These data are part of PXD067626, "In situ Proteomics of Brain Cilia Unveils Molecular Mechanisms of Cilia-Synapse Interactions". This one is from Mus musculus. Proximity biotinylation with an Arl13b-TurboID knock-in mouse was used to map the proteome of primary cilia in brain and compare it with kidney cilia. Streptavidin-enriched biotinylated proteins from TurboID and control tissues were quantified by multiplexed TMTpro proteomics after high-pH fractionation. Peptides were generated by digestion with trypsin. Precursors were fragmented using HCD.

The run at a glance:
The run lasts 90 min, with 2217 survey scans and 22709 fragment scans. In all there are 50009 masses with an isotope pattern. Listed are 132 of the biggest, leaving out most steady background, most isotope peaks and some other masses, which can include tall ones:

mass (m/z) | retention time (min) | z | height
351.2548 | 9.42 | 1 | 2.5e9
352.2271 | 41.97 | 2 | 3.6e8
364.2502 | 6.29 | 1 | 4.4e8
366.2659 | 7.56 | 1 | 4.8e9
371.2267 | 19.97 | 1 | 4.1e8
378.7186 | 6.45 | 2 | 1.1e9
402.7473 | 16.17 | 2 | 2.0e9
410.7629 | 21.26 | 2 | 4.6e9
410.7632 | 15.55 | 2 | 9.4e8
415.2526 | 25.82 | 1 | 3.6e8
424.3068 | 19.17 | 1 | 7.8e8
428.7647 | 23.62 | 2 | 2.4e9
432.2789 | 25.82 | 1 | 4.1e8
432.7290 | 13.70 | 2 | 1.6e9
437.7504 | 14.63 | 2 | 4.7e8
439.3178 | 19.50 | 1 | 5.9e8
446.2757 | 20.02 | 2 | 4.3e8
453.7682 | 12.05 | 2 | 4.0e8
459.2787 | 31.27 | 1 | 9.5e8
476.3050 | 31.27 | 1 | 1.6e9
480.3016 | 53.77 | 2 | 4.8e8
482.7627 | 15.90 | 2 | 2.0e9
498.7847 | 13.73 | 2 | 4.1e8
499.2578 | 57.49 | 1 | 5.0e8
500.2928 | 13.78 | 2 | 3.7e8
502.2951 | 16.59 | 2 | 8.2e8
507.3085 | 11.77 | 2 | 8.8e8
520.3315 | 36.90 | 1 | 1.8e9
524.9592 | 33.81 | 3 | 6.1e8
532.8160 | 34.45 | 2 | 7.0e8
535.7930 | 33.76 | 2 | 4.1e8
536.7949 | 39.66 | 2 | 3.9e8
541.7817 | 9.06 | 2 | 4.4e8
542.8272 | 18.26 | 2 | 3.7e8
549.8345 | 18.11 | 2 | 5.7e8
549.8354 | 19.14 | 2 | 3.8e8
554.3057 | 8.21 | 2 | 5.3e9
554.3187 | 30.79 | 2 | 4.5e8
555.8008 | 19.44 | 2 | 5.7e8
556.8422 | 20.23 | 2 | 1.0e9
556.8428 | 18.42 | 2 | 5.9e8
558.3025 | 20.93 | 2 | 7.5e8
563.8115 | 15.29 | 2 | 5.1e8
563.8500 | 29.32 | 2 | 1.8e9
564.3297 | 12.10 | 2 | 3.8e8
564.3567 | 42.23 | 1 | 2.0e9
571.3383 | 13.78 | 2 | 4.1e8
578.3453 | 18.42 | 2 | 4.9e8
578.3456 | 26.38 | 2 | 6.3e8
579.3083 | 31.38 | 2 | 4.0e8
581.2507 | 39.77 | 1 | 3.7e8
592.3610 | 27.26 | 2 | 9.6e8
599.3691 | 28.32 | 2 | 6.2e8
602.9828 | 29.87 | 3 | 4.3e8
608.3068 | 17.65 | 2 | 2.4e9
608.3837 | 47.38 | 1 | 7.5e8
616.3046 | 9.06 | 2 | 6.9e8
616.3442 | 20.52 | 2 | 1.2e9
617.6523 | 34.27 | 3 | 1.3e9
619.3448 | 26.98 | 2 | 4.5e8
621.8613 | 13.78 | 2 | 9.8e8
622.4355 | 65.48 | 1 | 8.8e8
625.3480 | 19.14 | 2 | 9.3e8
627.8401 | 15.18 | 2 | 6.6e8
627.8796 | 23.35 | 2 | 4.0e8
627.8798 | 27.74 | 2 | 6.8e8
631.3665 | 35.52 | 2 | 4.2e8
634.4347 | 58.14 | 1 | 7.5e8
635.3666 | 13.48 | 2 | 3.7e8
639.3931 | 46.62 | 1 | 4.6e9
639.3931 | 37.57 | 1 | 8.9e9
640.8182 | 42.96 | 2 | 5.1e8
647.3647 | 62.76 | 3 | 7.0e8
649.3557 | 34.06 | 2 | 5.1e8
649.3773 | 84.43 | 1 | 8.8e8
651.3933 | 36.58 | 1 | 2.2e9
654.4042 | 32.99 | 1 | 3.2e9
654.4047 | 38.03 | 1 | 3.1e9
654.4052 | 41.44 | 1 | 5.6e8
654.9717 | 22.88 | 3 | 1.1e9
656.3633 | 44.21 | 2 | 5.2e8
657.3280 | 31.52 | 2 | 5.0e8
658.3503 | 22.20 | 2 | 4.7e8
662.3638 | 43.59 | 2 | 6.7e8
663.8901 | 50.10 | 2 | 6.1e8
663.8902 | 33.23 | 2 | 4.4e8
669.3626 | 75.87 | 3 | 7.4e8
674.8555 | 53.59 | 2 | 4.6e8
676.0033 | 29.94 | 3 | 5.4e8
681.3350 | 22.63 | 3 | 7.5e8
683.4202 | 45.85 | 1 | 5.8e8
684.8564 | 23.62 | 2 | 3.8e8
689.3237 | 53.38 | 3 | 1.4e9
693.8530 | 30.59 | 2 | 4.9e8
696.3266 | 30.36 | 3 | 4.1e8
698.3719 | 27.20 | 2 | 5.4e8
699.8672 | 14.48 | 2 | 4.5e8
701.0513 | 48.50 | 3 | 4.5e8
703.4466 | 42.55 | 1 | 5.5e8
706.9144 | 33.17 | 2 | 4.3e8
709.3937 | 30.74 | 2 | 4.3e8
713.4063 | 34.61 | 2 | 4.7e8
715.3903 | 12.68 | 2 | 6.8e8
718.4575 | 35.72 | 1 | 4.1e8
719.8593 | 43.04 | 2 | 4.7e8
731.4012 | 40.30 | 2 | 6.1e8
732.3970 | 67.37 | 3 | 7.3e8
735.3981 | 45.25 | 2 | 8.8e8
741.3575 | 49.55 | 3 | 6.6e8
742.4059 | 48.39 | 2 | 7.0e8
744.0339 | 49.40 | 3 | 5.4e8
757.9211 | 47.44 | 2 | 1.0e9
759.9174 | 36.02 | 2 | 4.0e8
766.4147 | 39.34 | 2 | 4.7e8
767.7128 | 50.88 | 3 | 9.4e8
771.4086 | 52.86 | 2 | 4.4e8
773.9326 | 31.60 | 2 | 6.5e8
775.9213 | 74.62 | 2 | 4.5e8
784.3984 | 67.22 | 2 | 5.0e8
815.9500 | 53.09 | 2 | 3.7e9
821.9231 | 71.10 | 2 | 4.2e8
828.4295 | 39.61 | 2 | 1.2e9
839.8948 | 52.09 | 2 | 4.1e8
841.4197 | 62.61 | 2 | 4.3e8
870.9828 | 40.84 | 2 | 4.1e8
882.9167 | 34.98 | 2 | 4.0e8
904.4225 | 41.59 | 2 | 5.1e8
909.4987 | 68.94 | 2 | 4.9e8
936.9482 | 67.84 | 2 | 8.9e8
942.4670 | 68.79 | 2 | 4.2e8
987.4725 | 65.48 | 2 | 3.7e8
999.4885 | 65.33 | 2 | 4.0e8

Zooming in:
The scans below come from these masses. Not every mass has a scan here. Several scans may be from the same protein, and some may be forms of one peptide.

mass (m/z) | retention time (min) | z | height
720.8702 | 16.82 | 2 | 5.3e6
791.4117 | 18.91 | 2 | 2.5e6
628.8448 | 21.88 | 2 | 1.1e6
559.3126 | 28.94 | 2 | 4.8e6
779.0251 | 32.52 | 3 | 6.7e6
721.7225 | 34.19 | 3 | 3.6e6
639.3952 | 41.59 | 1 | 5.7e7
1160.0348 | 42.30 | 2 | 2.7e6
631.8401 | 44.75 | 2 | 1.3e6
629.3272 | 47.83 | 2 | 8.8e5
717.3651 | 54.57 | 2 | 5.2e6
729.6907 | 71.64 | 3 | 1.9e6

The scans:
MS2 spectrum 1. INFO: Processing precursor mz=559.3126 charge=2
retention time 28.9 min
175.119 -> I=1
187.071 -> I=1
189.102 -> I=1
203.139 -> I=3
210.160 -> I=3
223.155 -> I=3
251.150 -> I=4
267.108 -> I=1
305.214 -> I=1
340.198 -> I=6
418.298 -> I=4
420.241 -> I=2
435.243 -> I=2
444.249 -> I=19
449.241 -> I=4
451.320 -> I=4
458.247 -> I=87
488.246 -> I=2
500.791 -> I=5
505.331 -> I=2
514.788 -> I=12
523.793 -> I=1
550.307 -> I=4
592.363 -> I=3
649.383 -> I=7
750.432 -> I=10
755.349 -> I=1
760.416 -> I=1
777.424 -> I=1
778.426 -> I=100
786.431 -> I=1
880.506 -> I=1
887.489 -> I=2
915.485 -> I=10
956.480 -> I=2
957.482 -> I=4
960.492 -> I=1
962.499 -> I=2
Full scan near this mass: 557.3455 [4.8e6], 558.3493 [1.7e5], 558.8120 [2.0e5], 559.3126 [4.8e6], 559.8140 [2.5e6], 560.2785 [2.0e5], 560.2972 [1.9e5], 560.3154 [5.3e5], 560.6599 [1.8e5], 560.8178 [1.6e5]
Suggested sequence: (tmtpro)-LSSGEHIA (confident)
Protein: Complex I assembly factor ACAD9, mitochondrial (Acad9, Q8JZN5)
Peak annotations: 203.139 [y2 +IA]; 340.198 [y3 +H]; 418.298 [b1 +(tmtpro)-L]; 505.331 [b2 +S]; 592.363 [b3 +S]; 649.383 [b4 +G]; 778.426 [b5 +E]; 915.485 [b6 +H]; 458.247 [b6^2]; 514.788 [b7^2 +I]; 760.416 [b5-H2O]; 449.241 [b6-H2O^2]; 750.432 [a5]; 887.489 [a6]; 550.307 [parent-H2O^2]; 187.071 [int(GE)]; 223.155 [int(HI-CO)]; 251.150 [int(HI)]; 267.108 [int(EH)]; 305.214 [whole tag]

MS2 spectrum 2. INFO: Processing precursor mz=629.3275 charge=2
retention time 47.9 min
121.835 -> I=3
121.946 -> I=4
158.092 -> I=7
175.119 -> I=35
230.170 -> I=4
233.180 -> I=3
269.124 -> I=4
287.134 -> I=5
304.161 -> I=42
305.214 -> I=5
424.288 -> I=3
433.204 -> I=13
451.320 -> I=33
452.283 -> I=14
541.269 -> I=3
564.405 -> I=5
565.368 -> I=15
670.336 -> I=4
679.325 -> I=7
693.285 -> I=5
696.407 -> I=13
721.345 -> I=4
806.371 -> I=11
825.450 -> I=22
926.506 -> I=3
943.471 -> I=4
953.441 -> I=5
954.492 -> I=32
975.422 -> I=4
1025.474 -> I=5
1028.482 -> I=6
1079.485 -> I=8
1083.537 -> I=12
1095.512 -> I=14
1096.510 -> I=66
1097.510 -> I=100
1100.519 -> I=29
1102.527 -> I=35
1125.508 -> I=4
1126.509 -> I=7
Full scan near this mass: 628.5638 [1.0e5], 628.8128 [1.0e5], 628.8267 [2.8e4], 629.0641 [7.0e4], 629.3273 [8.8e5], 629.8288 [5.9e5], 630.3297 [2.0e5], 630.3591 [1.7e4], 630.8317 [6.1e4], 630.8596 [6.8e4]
Suggested sequence: (tmtpro)-FIMEEER (fairly confident) or (tmtpro)-FLMEEER (doubtful)
The I/L forms fit the peaks equally well.
Protein: Aspartate--tRNA ligase, mitochondrial (Dars2, Q8BIP0) (or a close relative)
Peak annotations under the best match: 175.119 [y1 +R]; 304.161 [y2 +E]; 433.204 [y3 +E]; 693.285 [y5 +ME]; 806.371 [y6 +I]; 452.283 [b1 +(tmtpro)-F]; 565.368 [b2 +I]; 696.407 [b3 +M]; 825.450 [b4 +E]; 954.492 [b5 +E]; 1083.537 [b6 +E]; 158.092 [y1-NH3]; 287.134 [y2-NH3]; 424.288 [a1]; 305.214 [whole tag]

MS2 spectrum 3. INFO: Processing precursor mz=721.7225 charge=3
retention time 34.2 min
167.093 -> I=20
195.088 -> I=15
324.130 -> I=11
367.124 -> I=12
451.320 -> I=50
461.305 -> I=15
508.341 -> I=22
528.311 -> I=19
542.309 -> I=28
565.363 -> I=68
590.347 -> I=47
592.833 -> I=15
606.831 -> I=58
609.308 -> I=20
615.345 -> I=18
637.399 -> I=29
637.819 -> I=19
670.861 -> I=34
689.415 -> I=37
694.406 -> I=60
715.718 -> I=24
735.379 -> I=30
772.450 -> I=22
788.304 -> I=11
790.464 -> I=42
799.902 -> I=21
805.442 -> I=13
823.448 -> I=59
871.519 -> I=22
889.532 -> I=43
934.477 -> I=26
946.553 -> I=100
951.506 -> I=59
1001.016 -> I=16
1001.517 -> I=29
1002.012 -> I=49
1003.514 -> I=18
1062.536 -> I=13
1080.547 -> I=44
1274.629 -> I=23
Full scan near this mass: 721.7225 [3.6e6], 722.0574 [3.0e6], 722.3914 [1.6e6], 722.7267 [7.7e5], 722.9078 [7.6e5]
Suggested sequence: (tmtpro)-GVEVTVGHEQEEGGK(tmtpro) (confident)
Protein: Glutamine amidotransferase-like class 1 domain-containing protein 3, mitochondrial (Gatd3, Q9D172)
Peak annotations: 451.320 [y1 +K(tmtpro)]; 508.341 [y2 +G]; 565.363 [y3 +G]; 694.406 [y4 +E]; 823.448 [y5 +E]; 951.506 [y6 +Q]; 1080.547 [y7 +E]; 609.308 [y8^2 +H]; 1274.629 [y9 +G]; 637.819 [y9^2]; 461.305 [b2 +(tmtpro)-GV]; 590.347 [b3 +E]; 689.415 [b4 +V]; 790.464 [b5 +T]; 889.532 [b6 +V]; 946.553 [b7 +G]; 542.309 [b8^2 +H]; 606.831 [b9^2 +E]; 670.861 [b10^2 +Q]; 735.379 [b11^2 +E]; 799.902 [b12^2 +E]; 805.442 [y5-H2O]; 934.477 [y6-NH3]; 1062.536 [y7-H2O]; 772.450 [b5-H2O]; 871.519 [b6-H2O]; 715.718 [parent-H2O^3]; 167.093 [int(GH-CO)]; 195.088 [int(GH)]; 324.130 [int(GHE)]

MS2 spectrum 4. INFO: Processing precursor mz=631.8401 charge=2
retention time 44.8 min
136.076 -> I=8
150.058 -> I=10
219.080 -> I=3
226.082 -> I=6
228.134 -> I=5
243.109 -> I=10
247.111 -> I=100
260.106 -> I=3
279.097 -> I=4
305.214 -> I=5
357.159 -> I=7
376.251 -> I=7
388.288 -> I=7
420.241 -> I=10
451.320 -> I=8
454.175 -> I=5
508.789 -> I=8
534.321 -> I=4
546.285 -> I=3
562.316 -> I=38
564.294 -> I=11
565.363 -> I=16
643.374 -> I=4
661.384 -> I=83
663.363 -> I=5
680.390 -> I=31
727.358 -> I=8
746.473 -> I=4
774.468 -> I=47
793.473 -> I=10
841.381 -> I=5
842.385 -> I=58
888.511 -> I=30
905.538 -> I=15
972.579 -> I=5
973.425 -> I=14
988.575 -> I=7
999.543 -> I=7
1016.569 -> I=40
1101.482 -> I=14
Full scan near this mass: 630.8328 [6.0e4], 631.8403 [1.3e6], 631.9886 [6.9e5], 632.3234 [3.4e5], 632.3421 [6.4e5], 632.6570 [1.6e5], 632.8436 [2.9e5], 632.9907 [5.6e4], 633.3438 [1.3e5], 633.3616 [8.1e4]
Suggested sequence: (tmtpro)-AGEVINQPM (confident)
Protein: Vinculin (Vcl, Q64727)
Peak annotations: 150.058 [y1 +M]; 247.111 [y2 +P]; 376.251 [b1 +(tmtpro)-A]; 562.316 [b3 +GE]; 661.384 [b4 +V]; 774.468 [b5 +I]; 888.511 [b6 +N]; 1016.569 [b7 +Q]; 357.159 [y3-H2O]; 643.374 [b4-H2O]; 999.543 [b7-NH3]; 534.321 [a3]; 746.473 [a5]; 988.575 [a7]; 228.134 [int(IN)]; 243.109 [int(NQ)]; 305.214 [whole tag]

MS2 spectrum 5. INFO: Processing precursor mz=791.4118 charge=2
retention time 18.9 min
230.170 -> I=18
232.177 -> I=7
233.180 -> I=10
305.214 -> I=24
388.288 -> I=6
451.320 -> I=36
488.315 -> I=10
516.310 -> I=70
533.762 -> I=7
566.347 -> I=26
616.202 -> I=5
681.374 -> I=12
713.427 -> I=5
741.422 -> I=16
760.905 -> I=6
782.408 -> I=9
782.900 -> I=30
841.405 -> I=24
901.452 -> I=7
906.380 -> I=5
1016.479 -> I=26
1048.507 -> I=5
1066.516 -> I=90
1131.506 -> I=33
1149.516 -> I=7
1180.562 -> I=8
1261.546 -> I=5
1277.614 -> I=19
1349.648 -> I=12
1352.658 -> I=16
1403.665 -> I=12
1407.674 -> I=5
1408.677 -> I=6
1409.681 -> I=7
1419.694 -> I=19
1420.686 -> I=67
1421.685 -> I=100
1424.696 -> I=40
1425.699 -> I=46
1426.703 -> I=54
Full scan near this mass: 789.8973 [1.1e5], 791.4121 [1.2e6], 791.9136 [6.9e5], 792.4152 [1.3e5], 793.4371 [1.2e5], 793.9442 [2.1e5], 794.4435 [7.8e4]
Suggested sequence: (tmtpro)-PNPQC(cam)DDK(tmtpro) (confident)
Protein: Ubiquitin-like modifier-activating enzyme 5 (Uba5, Q8VE47)
Peak annotations: 451.320 [y1 +K(tmtpro)]; 566.347 [y2 +D]; 681.374 [y3 +D]; 841.405 [y4 +C(cam)]; 1066.516 [y6 +PQ]; 533.762 [y6^2]; 1180.562 [y7 +N]; 516.310 [b2 +(tmtpro)-PN]; 741.422 [b4 +PQ]; 901.452 [b5 +C(cam)]; 1016.479 [b6 +D]; 1131.506 [b7 +D]; 1048.507 [y6-H2O]; 488.315 [a2]; 713.427 [a4]; 782.408 [parent-H2O^2]; 782.900 [parent-NH3^2]; 616.202 [int(PQC(cam)DD)]; 305.214 [whole tag]

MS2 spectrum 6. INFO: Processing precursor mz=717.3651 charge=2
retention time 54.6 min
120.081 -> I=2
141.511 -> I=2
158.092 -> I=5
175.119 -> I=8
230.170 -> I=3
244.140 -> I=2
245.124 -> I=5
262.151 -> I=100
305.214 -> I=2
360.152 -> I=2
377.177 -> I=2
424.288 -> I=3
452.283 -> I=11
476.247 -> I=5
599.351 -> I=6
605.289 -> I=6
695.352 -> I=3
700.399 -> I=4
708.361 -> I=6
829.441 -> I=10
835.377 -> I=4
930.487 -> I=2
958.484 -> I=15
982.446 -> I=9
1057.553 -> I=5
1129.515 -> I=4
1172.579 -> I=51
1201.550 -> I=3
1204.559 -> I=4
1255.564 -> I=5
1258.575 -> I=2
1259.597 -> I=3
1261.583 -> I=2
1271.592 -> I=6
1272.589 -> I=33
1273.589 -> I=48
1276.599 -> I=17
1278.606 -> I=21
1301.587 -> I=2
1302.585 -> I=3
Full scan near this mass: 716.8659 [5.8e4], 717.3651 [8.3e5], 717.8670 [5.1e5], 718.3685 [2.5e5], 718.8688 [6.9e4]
Suggested sequence: (tmtpro)-FFTEEVDSR (confident)
Protein: Complex I assembly factor ACAD9, mitochondrial (Acad9, Q8JZN5)
Peak annotations: 175.119 [y1 +R]; 262.151 [y2 +S]; 377.177 [y3 +D]; 476.247 [y4 +V]; 605.289 [y5 +E]; 835.377 [y7 +TE]; 982.446 [y8 +F]; 452.283 [b1 +(tmtpro)-F]; 599.351 [b2 +F]; 700.399 [b3 +T]; 829.441 [b4 +E]; 958.484 [b5 +E]; 1057.553 [b6 +V]; 1172.579 [b7 +D]; 158.092 [y1-NH3]; 244.140 [y2-H2O]; 245.124 [y2-NH3]; 360.152 [y3-NH3]; 424.288 [a1]; 930.487 [a5]; 708.361 [parent-H2O^2]; 120.081 [Imm-F]; 305.214 [whole tag]

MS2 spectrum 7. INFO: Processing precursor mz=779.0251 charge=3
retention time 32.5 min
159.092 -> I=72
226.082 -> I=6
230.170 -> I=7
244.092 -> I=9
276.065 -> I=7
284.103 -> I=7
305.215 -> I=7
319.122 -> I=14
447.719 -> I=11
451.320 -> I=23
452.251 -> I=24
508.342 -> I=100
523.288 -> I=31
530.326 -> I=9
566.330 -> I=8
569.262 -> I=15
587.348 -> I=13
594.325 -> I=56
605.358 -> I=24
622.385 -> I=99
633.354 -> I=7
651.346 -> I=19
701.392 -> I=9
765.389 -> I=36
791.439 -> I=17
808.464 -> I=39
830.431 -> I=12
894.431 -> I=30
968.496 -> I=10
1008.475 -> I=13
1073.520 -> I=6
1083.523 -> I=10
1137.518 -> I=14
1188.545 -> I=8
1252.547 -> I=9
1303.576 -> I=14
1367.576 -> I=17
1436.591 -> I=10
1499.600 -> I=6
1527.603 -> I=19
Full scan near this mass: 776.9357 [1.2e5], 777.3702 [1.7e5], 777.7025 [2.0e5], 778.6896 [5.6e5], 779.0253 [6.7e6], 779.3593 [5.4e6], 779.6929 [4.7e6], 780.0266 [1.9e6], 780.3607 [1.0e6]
Suggested sequence: (tmtpro)-M(ox)AAGNENEDDC(cam)WNGK(tmtpro) (confident)
Protein: Glypican-4 (Gpc4, P51655)
Peak annotations: 451.320 [y1 +K(tmtpro)]; 508.342 [y2 +G]; 622.385 [y3 +N]; 808.464 [y4 +W]; 968.496 [y5 +C(cam)]; 1083.523 [y6 +D]; 452.251 [b1 +(tmtpro)-M(ox)]; 523.288 [b2 +A]; 594.325 [b3 +A]; 651.346 [b4 +G]; 765.389 [b5 +N]; 894.431 [b6 +E]; 1008.475 [b7 +N]; 1137.518 [b8 +E]; 1252.547 [b9 +D]; 1367.576 [b10 +D]; 1527.603 [b11 +C(cam)]; 605.358 [y3-NH3]; 791.439 [y4-NH3]; 530.326 [b3-CH4SO]; 587.348 [b4-CH4SO]; 701.392 [b5-CH4SO]; 830.431 [b6-CH4SO]; 1073.520 [b8-CH4SO]; 1188.545 [b9-CH4SO]; 1303.576 [b10-CH4SO]; 566.330 [a3]; 1499.600 [a11]; 226.082 [int(NE-H2O)]; 244.092 [int(NE)]; 276.065 [int(DC(cam))]; 159.092 [Imm-W]; 305.215 [whole tag]

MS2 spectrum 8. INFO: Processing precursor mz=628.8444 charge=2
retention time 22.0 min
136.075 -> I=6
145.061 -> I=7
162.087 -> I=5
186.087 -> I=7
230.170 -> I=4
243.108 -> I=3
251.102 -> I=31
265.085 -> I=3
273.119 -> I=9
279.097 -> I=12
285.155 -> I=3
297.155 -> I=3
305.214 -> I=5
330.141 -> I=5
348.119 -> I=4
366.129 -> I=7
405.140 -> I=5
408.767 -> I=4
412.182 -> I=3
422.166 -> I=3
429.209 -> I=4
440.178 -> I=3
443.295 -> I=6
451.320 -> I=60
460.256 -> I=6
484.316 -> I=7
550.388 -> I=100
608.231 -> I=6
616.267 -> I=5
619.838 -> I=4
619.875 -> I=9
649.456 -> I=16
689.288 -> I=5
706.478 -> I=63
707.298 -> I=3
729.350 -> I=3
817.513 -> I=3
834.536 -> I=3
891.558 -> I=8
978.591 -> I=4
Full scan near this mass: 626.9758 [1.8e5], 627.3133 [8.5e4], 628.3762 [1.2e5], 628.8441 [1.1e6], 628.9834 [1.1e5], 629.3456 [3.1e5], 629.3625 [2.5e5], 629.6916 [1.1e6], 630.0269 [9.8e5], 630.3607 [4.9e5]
Suggested sequence: DYSGQGVVK(tmtpro) (confident)
Protein: WD repeat-containing protein 1 (Wdr1, O88342)
Peak annotations: 451.320 [y1 +K(tmtpro)]; 550.388 [y2 +V]; 649.456 [y3 +V]; 706.478 [y4 +G]; 834.536 [y5 +Q]; 891.558 [y6 +G]; 978.591 [y7 +S]; 279.097 [b2 +DY]; 366.129 [b3 +S]; 608.231 [b6 +GQG]; 707.298 [b7 +V]; 817.513 [y5-NH3]; 348.119 [b3-H2O]; 405.140 [b4-H2O]; 689.288 [b7-H2O]; 251.102 [a2]; 619.838 [parent-H2O^2]; 145.061 [int(SG)]; 186.087 [int(GQ)]; 243.108 [int(GQG)]; 273.119 [int(SGQ)]; 285.155 [int(QGV)]; 330.141 [int(SGQG)]; 136.075 [Imm-Y]; 305.214 [whole tag]

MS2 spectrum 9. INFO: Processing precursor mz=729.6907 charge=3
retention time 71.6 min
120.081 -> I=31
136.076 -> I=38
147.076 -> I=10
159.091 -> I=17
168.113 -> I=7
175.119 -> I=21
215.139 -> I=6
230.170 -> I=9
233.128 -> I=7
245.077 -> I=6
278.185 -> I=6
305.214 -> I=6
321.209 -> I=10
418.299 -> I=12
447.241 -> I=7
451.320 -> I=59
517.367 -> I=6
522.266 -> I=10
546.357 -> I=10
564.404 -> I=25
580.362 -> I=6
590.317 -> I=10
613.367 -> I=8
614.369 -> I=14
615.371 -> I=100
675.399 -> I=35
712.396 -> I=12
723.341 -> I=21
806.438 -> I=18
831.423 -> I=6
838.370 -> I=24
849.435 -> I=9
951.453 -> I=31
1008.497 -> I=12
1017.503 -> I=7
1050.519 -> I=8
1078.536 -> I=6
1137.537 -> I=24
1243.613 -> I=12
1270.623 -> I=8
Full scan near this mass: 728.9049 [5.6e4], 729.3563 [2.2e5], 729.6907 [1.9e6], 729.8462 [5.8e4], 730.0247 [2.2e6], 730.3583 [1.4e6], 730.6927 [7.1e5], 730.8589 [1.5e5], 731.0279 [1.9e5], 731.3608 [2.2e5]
Suggested sequence: (tmtpro)-IQEMSDEVLDSNPYSR (confident)
Protein: Ubiquitin-like modifier-activating enzyme 5 (Uba5, Q8VE47)
Peak annotations: 175.119 [y1 +R]; 522.266 [y4 +PYS]; 723.341 [y6 +SN]; 838.370 [y7 +D]; 951.453 [y8 +L]; 1050.519 [y9 +V]; 418.299 [b1 +(tmtpro)-I]; 546.357 [b2 +Q]; 675.399 [b3 +E]; 806.438 [b4 +M]; 1008.497 [b6 +SD]; 1137.537 [b7 +E]; 136.076 [Imm-Y]; 305.214 [whole tag]

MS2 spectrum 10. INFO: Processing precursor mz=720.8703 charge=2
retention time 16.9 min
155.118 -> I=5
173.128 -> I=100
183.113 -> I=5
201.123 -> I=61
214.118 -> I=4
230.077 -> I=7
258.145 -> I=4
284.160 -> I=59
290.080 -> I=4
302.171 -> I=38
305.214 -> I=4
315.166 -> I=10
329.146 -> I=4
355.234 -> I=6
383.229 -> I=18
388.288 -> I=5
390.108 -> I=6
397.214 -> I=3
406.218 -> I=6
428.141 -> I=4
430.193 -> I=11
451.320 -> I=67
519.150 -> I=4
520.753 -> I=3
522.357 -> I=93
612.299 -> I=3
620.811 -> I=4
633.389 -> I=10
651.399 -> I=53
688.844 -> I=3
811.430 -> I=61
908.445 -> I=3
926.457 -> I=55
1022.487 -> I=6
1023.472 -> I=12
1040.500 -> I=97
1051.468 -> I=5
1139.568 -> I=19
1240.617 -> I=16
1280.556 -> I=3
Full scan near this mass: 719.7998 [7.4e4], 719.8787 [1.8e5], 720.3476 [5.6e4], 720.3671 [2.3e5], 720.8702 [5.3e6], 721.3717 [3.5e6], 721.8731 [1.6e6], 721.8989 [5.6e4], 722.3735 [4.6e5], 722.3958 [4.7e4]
Suggested sequence: TVTVNDC(cam)EAK(tmtpro) (confident)
Protein: Sodium- and chloride-dependent GABA transporter 3 (Slc6a11, P31650)
Peak annotations: 451.320 [y1 +K(tmtpro)]; 522.357 [y2 +A]; 651.399 [y3 +E]; 811.430 [y4 +C(cam)]; 926.457 [y5 +D]; 1040.500 [y6 +N]; 520.753 [y6^2]; 1139.568 [y7 +V]; 1240.617 [y8 +T]; 620.811 [y8^2]; 201.123 [b2 +TV]; 302.171 [b3 +T]; 633.389 [y3-H2O]; 908.445 [y5-H2O]; 1022.487 [y6-H2O]; 1023.472 [y6-NH3]; 183.113 [b2-H2O]; 284.160 [b3-H2O]; 383.229 [b4-H2O]; 612.299 [b6-H2O]; 173.128 [a2]; 214.118 [int(VN)]; 230.077 [int(ND)]; 290.080 [int(C(cam)E)]; 315.166 [int(TVN)]; 329.146 [int(VND)]; 390.108 [int(NDC(cam))]; 430.193 [int(TVND)]; 519.150 [int(NDC(cam)E)]; 305.214 [whole tag]

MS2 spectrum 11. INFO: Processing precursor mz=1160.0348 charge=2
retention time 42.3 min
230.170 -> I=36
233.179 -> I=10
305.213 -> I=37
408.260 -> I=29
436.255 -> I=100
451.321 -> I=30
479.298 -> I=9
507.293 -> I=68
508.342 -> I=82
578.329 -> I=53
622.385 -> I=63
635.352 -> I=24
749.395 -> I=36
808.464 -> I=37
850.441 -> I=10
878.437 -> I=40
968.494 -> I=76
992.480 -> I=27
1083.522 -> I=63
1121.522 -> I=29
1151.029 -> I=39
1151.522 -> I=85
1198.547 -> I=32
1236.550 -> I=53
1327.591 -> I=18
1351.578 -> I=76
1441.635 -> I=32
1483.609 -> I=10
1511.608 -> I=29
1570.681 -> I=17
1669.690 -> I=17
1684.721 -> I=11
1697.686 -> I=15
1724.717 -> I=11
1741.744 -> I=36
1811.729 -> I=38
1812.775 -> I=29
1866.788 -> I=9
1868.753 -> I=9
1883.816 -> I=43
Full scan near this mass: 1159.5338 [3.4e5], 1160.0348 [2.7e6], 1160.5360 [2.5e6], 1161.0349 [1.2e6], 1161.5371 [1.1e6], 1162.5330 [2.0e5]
Relative to scan 7, the neutral mass is about 16.00 Da lighter. Shared peaks include that scan's y1, y2, y3, y4, y5 and y6. Moved by the same mass: scan 7's b1 to 436.255, b2 to 507.293, b3 to 578.329, b4 to 635.352, b5 to 749.395.
Suggested sequence: (tmtpro)-MAAGNENEDDC(cam)WNGK(tmtpro) (confident)
Protein: Glypican-4 (Gpc4, P51655)
Peak annotations: 451.321 [y1 +K(tmtpro)]; 508.342 [y2 +G]; 622.385 [y3 +N]; 808.464 [y4 +W]; 968.494 [y5 +C(cam)]; 1083.522 [y6 +D]; 1198.547 [y7 +D]; 1327.591 [y8 +E]; 1441.635 [y9 +N]; 1570.681 [y10 +E]; 1684.721 [y11 +N]; 1741.744 [y12 +G]; 1812.775 [y13 +A]; 1883.816 [y14 +A]; 436.255 [b1 +(tmtpro)-M]; 507.293 [b2 +A]; 578.329 [b3 +A]; 635.352 [b4 +G]; 749.395 [b5 +N]; 878.437 [b6 +E]; 992.480 [b7 +N]; 1121.522 [b8 +E]; 1236.550 [b9 +D]; 1351.578 [b10 +D]; 1511.608 [b11 +C(cam)]; 1697.686 [b12 +W]; 1811.729 [b13 +N]; 1868.753 [b14 +G]; 1724.717 [y12-NH3]; 1866.788 [y14-NH3]; 408.260 [a1]; 479.298 [a2]; 850.441 [a6]; 1483.609 [a11]; 1669.690 [a12]; 1151.029 [parent-H2O^2]; 1151.522 [parent-NH3^2]; 305.213 [whole tag]

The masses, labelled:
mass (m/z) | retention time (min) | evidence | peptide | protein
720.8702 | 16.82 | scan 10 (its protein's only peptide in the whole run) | TVTVNDC(cam)EAK(tmtpro) | Slc6a11 (rests on one peptide)
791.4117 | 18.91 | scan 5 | (tmtpro)-PNPQC(cam)DDK(tmtpro) | Uba5
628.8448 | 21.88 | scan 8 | DYSGQGVVK(tmtpro) | Wdr1
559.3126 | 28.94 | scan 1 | (tmtpro)-LSSGEHIA | Acad9
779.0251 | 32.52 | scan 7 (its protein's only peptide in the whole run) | (tmtpro)-M(ox)AAGNENEDDC(cam)WNGK(tmtpro) | Gpc4 (rests on one peptide)
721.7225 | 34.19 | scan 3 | (tmtpro)-GVEVTVGHEQEEGGK(tmtpro) | Gatd3
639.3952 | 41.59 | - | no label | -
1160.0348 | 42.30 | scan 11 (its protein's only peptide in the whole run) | (tmtpro)-MAAGNENEDDC(cam)WNGK(tmtpro) | Gpc4 (rests on one peptide)
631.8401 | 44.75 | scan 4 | (tmtpro)-AGEVINQPM | Vcl
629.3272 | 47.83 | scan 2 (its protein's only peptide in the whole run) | (tmtpro)-FIMEEER | Dars2 (or a close relative) (rests on one peptide)
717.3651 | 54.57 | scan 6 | (tmtpro)-FFTEEVDSR | Acad9
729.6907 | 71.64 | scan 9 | (tmtpro)-IQEMSDEVLDSNPYSR | Uba5

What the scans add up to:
- Scans 1 and 6: 2 peptides of Complex I assembly factor ACAD9, mitochondrial (Acad9, Q8JZN5). These scans cover residues 81-89 and 173-180 of its 625 residues.
- Scans 5 and 9: 2 peptides of Ubiquitin-like modifier-activating enzyme 5 (Uba5, Q8VE47). These scans cover residues 38-53 and 297-304 of its 403 residues.